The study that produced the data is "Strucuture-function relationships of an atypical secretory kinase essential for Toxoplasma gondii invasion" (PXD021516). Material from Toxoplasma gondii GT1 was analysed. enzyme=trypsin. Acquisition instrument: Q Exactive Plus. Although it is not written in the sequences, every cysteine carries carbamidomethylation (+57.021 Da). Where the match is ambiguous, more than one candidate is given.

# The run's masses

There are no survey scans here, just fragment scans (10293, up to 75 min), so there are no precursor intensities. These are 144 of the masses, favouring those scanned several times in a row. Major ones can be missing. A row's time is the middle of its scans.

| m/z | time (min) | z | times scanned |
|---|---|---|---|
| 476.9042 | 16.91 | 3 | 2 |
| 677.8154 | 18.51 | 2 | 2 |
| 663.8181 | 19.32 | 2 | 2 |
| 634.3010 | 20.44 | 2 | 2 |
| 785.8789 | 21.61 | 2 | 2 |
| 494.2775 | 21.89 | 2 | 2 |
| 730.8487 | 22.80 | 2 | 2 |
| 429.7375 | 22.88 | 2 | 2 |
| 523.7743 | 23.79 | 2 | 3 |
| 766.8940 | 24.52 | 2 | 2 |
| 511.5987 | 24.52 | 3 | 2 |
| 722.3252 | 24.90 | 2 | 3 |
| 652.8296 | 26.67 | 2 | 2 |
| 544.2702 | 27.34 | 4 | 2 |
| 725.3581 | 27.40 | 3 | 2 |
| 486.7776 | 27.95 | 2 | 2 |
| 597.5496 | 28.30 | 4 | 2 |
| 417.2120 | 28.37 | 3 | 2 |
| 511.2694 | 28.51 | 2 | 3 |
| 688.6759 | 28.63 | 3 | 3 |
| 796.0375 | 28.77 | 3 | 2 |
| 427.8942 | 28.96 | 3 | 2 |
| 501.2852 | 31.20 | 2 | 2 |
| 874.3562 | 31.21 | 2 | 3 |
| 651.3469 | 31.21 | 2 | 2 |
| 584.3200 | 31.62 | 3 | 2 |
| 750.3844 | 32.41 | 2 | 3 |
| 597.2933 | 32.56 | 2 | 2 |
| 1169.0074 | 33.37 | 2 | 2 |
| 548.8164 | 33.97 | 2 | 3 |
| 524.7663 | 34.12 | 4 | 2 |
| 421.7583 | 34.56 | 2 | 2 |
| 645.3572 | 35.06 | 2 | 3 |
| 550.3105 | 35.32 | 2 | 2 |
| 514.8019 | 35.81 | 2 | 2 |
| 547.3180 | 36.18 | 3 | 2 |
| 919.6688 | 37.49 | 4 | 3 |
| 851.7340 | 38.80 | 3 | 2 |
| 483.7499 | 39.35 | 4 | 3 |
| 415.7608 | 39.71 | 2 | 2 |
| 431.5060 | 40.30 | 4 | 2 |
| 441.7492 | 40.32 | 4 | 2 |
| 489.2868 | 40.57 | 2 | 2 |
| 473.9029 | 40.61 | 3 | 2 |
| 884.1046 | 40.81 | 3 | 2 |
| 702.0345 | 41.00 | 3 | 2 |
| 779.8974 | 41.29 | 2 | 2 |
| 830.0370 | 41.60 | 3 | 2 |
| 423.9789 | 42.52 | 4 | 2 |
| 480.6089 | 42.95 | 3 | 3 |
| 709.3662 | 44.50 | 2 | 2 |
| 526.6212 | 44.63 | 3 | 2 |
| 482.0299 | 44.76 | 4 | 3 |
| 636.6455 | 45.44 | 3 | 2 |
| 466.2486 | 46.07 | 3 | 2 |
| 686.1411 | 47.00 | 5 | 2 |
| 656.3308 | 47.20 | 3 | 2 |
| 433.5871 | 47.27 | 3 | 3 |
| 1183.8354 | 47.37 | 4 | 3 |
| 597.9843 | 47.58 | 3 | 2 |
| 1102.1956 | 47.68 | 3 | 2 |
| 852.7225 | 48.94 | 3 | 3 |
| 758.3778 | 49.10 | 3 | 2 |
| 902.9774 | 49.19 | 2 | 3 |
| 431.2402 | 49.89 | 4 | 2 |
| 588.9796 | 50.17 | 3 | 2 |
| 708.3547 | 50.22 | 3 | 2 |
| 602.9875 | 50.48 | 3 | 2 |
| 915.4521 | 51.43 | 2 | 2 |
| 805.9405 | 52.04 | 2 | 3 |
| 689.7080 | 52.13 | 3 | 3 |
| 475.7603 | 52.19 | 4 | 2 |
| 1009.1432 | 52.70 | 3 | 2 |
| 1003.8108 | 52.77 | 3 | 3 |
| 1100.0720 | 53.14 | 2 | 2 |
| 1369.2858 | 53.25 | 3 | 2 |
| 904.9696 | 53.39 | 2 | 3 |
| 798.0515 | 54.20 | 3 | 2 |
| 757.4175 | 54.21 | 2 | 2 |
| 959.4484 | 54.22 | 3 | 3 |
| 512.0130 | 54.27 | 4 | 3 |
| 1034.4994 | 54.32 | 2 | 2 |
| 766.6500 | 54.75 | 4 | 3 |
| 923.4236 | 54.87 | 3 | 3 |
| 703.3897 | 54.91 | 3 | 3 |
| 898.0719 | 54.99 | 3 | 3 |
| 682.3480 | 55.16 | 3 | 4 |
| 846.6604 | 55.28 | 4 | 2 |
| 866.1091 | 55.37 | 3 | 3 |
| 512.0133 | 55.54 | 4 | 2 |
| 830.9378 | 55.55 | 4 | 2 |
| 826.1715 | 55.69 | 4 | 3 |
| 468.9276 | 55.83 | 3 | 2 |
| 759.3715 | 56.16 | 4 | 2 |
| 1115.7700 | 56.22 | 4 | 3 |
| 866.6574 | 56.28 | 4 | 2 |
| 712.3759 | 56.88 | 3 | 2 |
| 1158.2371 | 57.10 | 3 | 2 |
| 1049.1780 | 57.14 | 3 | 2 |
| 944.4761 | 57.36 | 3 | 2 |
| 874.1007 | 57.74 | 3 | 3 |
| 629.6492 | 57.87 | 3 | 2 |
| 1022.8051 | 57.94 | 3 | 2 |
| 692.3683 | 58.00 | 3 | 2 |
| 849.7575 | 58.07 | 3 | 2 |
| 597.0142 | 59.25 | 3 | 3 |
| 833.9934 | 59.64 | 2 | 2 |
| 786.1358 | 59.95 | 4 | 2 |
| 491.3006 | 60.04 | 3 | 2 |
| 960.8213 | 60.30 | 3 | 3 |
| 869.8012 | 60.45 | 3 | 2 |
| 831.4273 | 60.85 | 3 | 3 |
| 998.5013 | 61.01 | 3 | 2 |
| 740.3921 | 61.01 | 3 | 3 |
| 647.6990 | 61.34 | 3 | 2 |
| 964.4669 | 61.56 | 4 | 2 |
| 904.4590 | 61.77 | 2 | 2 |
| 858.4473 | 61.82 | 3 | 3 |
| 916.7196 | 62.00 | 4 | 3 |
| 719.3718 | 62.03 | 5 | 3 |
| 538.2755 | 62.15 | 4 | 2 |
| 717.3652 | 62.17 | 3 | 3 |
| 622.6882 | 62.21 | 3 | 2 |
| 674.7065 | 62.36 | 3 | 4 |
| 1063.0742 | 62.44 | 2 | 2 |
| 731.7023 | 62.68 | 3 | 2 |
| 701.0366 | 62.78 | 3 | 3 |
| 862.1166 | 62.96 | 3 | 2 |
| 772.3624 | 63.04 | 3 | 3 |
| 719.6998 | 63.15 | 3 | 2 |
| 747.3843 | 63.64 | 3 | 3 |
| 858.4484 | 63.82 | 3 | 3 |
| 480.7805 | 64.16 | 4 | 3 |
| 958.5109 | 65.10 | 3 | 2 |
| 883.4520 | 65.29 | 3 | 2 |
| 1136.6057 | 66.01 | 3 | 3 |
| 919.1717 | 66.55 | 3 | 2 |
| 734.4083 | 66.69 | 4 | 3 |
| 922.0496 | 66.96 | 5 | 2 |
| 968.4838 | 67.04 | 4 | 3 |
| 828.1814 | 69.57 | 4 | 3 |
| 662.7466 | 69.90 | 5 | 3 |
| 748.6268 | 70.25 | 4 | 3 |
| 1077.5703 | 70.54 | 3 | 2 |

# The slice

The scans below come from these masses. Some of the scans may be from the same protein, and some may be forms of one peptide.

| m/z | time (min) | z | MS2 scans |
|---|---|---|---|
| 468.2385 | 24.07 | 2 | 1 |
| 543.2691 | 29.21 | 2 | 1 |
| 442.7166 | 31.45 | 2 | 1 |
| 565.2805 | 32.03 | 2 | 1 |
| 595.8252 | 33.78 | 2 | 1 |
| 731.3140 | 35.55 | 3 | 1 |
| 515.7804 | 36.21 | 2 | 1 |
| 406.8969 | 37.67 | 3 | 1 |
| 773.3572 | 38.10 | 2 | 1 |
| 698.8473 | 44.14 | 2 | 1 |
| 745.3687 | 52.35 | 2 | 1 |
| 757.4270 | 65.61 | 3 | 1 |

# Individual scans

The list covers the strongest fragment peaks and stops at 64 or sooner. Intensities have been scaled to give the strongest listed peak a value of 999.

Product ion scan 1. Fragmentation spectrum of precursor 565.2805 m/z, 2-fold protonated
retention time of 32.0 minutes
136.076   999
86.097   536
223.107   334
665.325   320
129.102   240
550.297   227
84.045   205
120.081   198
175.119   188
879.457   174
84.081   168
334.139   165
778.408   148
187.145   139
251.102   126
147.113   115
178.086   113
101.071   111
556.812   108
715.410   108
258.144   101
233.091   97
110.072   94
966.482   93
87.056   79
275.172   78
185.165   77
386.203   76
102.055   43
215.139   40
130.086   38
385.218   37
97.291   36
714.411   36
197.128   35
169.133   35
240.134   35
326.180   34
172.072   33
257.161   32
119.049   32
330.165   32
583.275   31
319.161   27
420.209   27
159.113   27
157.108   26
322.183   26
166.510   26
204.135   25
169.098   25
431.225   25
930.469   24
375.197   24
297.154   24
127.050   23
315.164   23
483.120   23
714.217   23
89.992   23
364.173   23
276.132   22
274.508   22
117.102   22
Fragment assignments: 147.113 y1 +K, 275.172 y2 +Q, 550.297 y4 +FQ, 665.325 y5 +D, 778.408 y6 +L, 879.457 y7 +T, 966.482 y8 +S, 251.102 b2 +YS, 129.102 y1-H2O, 130.086 y1-NH3, 257.161 y2-H2O, 258.144 y2-NH3, 385.218 y3-H2O, 386.203 y3-NH3, 431.225 y7-H2O 2+, 233.091 b2-H2O, 334.139 b3-H2O, 223.107 a2, 187.145 internal-TL-CO, 197.128 internal-TL-H2O, 215.139 internal-TL, 276.132 internal-FQ, 330.165 internal-TLD, 84.045 immonium Q-NH3, 84.081 immonium K-NH3, 86.097 immonium L/I, 101.071 immonium Q, 120.081 immonium F, 136.076 immonium Y
Likeliest peptide: YSTLDFQQK [high, 99%]
Protein: Rhoptry neck protein RON3 (TGGT1_223920, S7UWM8)

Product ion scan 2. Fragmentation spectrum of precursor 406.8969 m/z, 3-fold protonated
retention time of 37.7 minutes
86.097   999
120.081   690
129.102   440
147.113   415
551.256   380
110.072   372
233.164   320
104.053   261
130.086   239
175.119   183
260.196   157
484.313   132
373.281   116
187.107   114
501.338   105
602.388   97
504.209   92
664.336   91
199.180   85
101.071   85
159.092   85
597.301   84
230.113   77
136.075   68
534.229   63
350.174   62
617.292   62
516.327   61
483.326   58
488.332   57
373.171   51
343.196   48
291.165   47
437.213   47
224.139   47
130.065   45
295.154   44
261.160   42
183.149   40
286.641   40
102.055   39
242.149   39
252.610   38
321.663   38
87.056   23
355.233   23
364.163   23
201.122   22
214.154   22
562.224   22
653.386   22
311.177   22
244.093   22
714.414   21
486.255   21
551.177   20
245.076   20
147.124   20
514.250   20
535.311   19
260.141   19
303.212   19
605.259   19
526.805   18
Fragment assignments: 147.113 y1 +K, 260.196 y2 +I, 373.281 y3 +L, 501.338 y4 +Q, 602.388 y5 +T, 260.141 b2 +MK, 504.209 b4 +ED, 252.610 b4 2+, 617.292 b5 +L, 129.102 y1-H2O, 130.086 y1-NH3, 483.326 y4-H2O, 484.313 y4-NH3, 535.311 y9-H2O 2+, 244.093 b4-NH3 2+, 343.196 internal-LTQ, 355.233 internal-QLI, 373.171 internal-KED, 486.255 internal-KEDL, 86.097 immonium L/I, 101.071 immonium Q, 102.055 immonium E, 104.053 immonium M
Likeliest peptide: MKEDLTQLIK [high, 99%]
Protein: Rhoptry neck protein RON3 (TGGT1_223920, S7UWM8)

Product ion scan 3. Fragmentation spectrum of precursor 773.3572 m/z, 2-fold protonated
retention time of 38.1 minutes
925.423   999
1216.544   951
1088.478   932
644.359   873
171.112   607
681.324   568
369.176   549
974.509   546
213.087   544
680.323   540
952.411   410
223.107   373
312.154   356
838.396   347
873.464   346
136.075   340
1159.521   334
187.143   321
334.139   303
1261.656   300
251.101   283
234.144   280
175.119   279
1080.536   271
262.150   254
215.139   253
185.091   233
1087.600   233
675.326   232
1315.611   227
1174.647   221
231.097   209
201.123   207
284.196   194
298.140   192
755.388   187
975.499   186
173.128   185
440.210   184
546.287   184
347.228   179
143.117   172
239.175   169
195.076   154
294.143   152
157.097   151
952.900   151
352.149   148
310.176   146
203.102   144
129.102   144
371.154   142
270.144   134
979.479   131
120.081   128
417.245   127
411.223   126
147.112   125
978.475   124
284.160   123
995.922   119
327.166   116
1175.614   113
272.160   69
Fragment assignments: 175.119 y1 +R, 417.245 y3 +LE, 546.287 y4 +E, 675.326 y5 +E, 838.396 y6 +Y, 925.423 y7 +S, 1088.478 y8 +Y, 1159.521 y9 +A, 1216.544 y10 +G, 1315.611 y11 +V, 231.097 b2 +ET, 213.087 b2-H2O, 312.154 b3-H2O, 369.176 b4-H2O, 440.210 b5-H2O, 203.102 a2, 136.075 immonium Y
Likeliest peptide: ETVGAYSYEELER [high, 99%]
Protein: Rhoptry neck protein RON3 (TGGT1_223920, S7UWM8)
Further peaks fit a co-eluting peptide: VALSSLTTQPAEISK/2 at m/z 772.93, with 147.112 y1, 171.112 b2, 234.144 y2, 284.196 b3, 347.228 y3, 644.359 y6, 873.464 y8, 974.509 y9, 1087.600 y10, 1261.656 y12

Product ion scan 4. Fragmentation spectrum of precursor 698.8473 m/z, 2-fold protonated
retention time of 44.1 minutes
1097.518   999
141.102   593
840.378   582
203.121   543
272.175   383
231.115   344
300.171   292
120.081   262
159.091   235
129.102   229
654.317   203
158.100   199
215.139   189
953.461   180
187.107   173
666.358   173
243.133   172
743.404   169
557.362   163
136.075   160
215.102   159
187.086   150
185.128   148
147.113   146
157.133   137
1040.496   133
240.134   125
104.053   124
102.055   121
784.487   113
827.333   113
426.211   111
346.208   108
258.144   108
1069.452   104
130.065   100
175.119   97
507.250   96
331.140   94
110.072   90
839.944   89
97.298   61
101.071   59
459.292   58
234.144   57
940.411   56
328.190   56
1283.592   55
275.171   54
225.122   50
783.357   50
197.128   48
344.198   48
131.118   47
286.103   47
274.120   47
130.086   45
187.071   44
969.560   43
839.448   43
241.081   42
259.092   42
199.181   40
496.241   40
Fragment assignments: 175.119 y1 +R, 507.250 y5, 654.317 y6 +F, 783.357 y7 +E, 840.378 y8 +G, 953.461 y9 +L, 1040.496 y10 +S, 1097.518 y11 +G, 1283.592 y12 +W, 300.171 b2 +IW, 426.211 b4-H2O, 272.175 a2, 240.134 internal-GSL-H2O, 258.144 internal-GSL, 331.140 internal-WGS, 102.055 immonium E, 120.081 immonium F, 159.091 immonium W
Likeliest peptide: IWGSLGEFSSGTR [high, 99%]
Protein: Rhoptry neck protein RON3 (TGGT1_223920, S7UWM8)

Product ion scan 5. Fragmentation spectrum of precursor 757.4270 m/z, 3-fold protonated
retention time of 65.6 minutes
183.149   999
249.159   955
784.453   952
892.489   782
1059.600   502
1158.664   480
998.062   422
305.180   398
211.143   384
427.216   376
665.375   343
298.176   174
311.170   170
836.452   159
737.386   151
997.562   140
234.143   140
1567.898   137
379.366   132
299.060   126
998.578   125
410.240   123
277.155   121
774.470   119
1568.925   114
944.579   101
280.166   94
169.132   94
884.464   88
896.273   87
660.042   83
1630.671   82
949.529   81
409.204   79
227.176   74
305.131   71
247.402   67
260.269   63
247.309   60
Fragment assignments: 234.143 y2 +SK, 305.180 y3 +A, 774.470 y7, 944.579 y9 +AV, 1059.600 y10 +D, 1158.664 y11 +V, 1567.898 y15, 784.453 y15 2+, 892.489 y17 2+ +SE, 997.562 y19 2+ +PL, 665.375 y19 3+, 277.155 b2 +YL, 249.159 a2, 183.149 internal-LP-CO, 211.143 internal-LP, 227.176 internal-LI, 280.166 internal-PLS-H2O, 298.176 internal-PLS, 311.170 internal-PVN, 410.240 internal-PVNV, 427.216 internal-PLSE
Likeliest peptide: YLPLSEPVNVVDAVDKLIASK [fairly high, 90%]
Protein: Rhoptry neck protein RON3 (TGGT1_223920, S7UWM8)

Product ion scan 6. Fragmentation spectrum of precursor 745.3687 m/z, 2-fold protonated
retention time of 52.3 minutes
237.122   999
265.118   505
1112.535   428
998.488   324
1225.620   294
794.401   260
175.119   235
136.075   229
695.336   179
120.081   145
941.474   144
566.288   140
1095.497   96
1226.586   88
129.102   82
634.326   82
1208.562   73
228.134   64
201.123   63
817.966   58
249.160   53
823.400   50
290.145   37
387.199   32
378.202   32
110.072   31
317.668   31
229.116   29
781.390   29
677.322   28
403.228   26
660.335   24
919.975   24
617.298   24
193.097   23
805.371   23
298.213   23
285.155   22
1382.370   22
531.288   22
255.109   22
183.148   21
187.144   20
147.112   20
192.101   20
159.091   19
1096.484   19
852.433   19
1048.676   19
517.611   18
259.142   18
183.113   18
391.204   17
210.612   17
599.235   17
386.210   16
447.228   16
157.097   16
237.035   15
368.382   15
Fragment assignments: 175.119 y1 +R, 290.145 y2 +D, 403.228 y3 +L, 566.288 y4 +Y, 695.336 y5 +E, 794.401 y6 +V, 941.474 y7 +F, 998.488 y8 +G, 1112.535 y9 +N, 1225.620 y10 +L, 265.118 b2 +TY, 378.202 b3 +L, 677.322 y5-H2O, 1095.497 y9-NH3, 237.122 a2, 201.123 internal-VE-CO, 228.134 internal-LN, 229.116 internal-VE, 285.155 internal-LNG, 120.081 immonium F, 136.075 immonium Y
Likeliest peptide: TYLNGFVEYLDR [high, 99%]
Protein: Rhoptry neck protein RON3 (TGGT1_223920, S7UWM8)

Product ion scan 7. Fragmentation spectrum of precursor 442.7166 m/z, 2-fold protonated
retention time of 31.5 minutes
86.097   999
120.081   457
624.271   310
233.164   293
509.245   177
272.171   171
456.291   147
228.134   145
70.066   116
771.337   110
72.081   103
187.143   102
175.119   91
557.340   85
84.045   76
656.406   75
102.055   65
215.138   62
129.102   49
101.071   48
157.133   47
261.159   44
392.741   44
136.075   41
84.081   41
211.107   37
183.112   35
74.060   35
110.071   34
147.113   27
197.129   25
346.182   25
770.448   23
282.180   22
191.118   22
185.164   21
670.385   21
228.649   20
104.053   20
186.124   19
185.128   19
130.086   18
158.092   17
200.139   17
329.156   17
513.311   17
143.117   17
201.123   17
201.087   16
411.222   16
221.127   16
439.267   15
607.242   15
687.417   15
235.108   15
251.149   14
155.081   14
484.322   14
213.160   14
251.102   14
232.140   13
Fragment assignments: 175.119 y1 +R, 232.140 y2 +G, 346.182 y3 +N, 509.245 y4 +Y, 624.271 y5 +D, 771.337 y6 +F, 261.159 b2 +LF, 158.092 y1-NH3, 329.156 y3-NH3, 607.242 y5-NH3, 233.164 a2, 86.097 immonium L/I, 120.081 immonium F, 136.075 immonium Y
Likeliest peptide: LFDYNGR [high, 99%]
Protein: Rhoptry neck protein RON3 (TGGT1_223920, S7UWM8)

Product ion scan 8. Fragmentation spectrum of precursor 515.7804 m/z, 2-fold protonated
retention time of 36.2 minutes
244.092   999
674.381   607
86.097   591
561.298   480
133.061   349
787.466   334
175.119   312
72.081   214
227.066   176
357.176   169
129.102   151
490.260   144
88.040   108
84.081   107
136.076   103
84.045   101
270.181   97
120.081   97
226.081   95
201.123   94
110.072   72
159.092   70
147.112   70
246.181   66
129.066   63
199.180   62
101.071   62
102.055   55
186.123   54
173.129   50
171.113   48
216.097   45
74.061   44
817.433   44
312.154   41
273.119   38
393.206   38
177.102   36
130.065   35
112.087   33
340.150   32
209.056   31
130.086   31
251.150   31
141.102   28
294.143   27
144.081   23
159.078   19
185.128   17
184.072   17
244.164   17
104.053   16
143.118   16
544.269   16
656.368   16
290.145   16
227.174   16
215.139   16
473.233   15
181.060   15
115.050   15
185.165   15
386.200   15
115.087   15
Fragment assignments: 175.119 y1 +R, 290.145 y2 +D, 490.260 y4 +SL, 561.298 y5 +A, 674.381 y6 +I, 787.466 y7 +I, 244.092 b2 +DQ, 357.176 b3 +I, 273.119 y2-NH3, 386.200 y3-NH3, 473.233 y4-NH3, 544.269 y5-NH3, 656.368 y6-H2O, 226.081 b2-H2O, 227.066 b2-NH3, 340.150 b3-NH3, 88.040 a1, 216.097 a2, 173.129 internal-SL-CO, 185.128 internal-IA, 199.180 internal-II-CO, 201.123 internal-SL, 227.174 internal-II, 84.045 immonium Q-NH3, 86.097 immonium L/I, 101.071 immonium Q, 112.087 immonium R-NH3
Likeliest peptide: DQIIASLDR [high, 99%]
Protein: Rhoptry neck protein RON3 (TGGT1_223920, S7UWM8)

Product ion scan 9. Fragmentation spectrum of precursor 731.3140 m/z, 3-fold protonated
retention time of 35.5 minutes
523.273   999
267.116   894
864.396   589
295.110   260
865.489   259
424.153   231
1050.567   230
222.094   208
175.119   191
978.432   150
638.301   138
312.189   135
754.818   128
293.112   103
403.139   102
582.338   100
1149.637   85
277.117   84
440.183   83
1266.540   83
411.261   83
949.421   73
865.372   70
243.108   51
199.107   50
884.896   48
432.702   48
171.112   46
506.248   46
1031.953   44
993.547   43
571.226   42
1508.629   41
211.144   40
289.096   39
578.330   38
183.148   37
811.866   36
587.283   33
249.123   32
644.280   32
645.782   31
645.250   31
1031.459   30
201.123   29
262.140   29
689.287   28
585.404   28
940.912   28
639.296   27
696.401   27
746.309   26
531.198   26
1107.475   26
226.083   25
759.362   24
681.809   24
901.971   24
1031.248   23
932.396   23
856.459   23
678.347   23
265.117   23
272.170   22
Fragment assignments: 175.119 y1 +R, 523.273 y4 +PNH, 262.140 y4 2+, 638.301 y5 +D, 864.396 y7 +PE, 432.702 y7 2+, 978.432 y8 +N, 1266.540 y10 +CQ, 1508.629 y12 +NQ, 754.818 y12 2+, 884.896 y14 2+ +FI, 949.421 y15 2+ +E, 295.110 b2 +MY, 424.153 b3 +E, 571.226 b4 +F, 506.248 y4-NH3, 689.287 y11-NH3 2+, 746.309 y12-NH3 2+, 267.116 a2, 243.108 internal-NQ, 249.123 internal-EF-CO, 265.117 internal-YE-CO, 277.117 internal-EF, 289.096 internal-QC, 293.112 internal-YE, 403.139 internal-NQC, 440.183 internal-YEF, 531.198 internal-NQCQ
Likeliest peptide: MYEFINQCQNPEDPNHR [high, 99%]
Protein: Rhoptry neck protein RON3 (TGGT1_223920, S7UWM8)

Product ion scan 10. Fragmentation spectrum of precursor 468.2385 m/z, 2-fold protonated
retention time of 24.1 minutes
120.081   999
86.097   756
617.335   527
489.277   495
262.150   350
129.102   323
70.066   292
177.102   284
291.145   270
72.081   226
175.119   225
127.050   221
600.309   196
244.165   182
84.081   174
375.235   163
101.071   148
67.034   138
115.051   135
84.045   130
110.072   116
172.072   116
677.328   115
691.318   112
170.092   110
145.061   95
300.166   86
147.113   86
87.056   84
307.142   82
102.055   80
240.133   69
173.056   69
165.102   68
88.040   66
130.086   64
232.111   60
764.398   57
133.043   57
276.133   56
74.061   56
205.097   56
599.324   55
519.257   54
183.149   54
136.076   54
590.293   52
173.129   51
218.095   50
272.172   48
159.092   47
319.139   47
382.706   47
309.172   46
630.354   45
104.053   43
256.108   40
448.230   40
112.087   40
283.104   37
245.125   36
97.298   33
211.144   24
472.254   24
Fragment assignments: 175.119 y1 +R, 262.150 y2 +S, 375.235 y3 +I, 489.277 y4 +N, 617.335 y5 +Q, 309.172 y5 2+, 764.398 y6 +F, 382.706 y6 2+, 115.051 b2 +GG, 172.072 b3 +G, 319.139 b4 +F, 245.125 y2-NH3, 472.254 y4-NH3, 599.324 y5-H2O, 600.309 y5-NH3, 300.166 y5-H2O 2+, 87.056 a2, 291.145 a4, 177.102 internal-GF-CO, 205.097 internal-GF, 276.133 internal-FQ, 84.045 immonium Q-NH3, 86.097 immonium L/I, 101.071 immonium Q, 112.087 immonium R-NH3, 120.081 immonium F
Likeliest peptide: GGGFQNISR [high, 99%]
Protein: Rhoptry neck protein RON3 (TGGT1_223920, S7UWM8)

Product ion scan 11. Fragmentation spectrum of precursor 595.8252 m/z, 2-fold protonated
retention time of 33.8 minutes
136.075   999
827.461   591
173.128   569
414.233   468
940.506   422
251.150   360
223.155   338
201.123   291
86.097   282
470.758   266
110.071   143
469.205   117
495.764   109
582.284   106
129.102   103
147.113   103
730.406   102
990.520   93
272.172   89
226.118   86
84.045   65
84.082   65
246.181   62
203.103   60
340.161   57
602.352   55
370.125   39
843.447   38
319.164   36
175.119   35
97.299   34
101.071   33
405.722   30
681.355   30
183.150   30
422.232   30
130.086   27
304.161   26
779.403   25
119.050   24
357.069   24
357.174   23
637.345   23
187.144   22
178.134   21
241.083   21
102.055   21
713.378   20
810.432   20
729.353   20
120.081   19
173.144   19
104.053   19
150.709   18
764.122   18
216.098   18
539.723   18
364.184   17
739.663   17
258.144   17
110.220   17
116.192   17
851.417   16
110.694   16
Fragment assignments: 147.113 y1 +K, 246.181 y2 +V, 602.352 y5 +NEI, 730.406 y6 +Q, 827.461 y7 +P, 414.233 y7 2+, 990.520 y8 +Y, 495.764 y8 2+, 201.123 b2 +SL, 364.184 b3 +Y, 129.102 y1-H2O, 130.086 y1-NH3, 713.378 y6-NH3, 810.432 y7-NH3, 405.722 y7-NH3 2+, 173.128 a2, 226.118 internal-PQ, 340.161 internal-PQN, 357.174 internal-NEI, 469.205 internal-PQNE, 582.284 internal-PQNEI, 681.355 internal-PQNEIV, 84.045 immonium E-H2O, 84.082 immonium K-NH3, 86.097 immonium L/I, 101.071 immonium Q, 102.055 immonium E, 136.075 immonium Y
Likeliest peptide: SLYPQNEIVK [high, 99%]
Protein: Rhoptry neck protein RON3 (TGGT1_223920, S7UWM8)

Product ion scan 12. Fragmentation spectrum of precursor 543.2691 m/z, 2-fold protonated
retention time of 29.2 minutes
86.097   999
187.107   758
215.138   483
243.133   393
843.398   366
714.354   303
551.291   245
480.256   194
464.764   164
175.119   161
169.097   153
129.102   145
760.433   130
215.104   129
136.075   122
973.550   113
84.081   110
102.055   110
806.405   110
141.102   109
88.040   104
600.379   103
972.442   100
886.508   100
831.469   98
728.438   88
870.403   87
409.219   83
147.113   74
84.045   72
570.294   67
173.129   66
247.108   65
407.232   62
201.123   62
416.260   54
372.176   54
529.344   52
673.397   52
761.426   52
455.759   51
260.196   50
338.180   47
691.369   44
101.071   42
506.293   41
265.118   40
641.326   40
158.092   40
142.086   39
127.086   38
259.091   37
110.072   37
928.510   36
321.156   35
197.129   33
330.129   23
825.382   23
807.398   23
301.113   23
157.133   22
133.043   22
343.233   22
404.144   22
Fragment assignments: 175.119 y1 +R, 338.180 y2 +Y, 409.219 y3 +A, 480.256 y4 +A, 551.291 y5 +A, 714.354 y6 +Y, 843.398 y7 +E, 972.442 y8 +E, 243.133 b2 +LE, 372.176 b3 +E, 158.092 y1-NH3, 321.156 y2-NH3, 825.382 y7-H2O, 215.138 a2, 259.091 internal-EE, 84.045 immonium E-H2O, 86.097 immonium L/I, 102.055 immonium E, 136.075 immonium Y
Likeliest peptide: LEEYAAAYR [high, 99%]
Protein: Rhoptry neck protein RON3 (TGGT1_223920, S7UWM8)
Further peaks fit a co-eluting peptide: DVDNAYM(ox)IK/2 at m/z 542.75, with 147.113 y1, 215.104 b2, 260.196 y2, 330.129 b3, 407.232 y3, 570.294 y4, 870.403 y7

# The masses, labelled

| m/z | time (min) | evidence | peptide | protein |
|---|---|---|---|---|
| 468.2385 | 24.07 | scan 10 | GGGFQNISR | Rhoptry neck protein RON3 (S7UWM8) |
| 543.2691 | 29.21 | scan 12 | LEEYAAAYR | Rhoptry neck protein RON3 (S7UWM8) |
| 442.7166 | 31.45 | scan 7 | LFDYNGR | Rhoptry neck protein RON3 (S7UWM8) |
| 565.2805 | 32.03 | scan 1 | YSTLDFQQK | Rhoptry neck protein RON3 (S7UWM8) |
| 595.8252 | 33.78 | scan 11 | SLYPQNEIVK | Rhoptry neck protein RON3 (S7UWM8) |
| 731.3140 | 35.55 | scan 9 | MYEFINQCQNPEDPNHR | Rhoptry neck protein RON3 (S7UWM8) |
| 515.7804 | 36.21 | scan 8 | DQIIASLDR | Rhoptry neck protein RON3 (S7UWM8) |
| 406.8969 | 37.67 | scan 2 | MKEDLTQLIK | Rhoptry neck protein RON3 (S7UWM8) |
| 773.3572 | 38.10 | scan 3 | ETVGAYSYEELER | Rhoptry neck protein RON3 (S7UWM8) |
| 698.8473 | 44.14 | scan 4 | IWGSLGEFSSGTR | Rhoptry neck protein RON3 (S7UWM8) |
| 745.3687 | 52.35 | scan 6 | TYLNGFVEYLDR | Rhoptry neck protein RON3 (S7UWM8) |
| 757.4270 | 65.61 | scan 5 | YLPLSEPVNVVDAVDKLIASK | Rhoptry neck protein RON3 (S7UWM8) |

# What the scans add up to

- Scans 1, 2, 3, 4, 5, 6, 7, 8, 9, 10, 11 and 12: 12 peptides of Rhoptry neck protein RON3 (TGGT1_223920, S7UWM8). These scans cover residues 120-128, 184-193, 656-672, 792-798, 1084-1095, 1121-1133, 1176-1188, 1414-1434, 1643-1651, 1653-1661, 1687-1696 and 1782-1790 of its 1958 residues.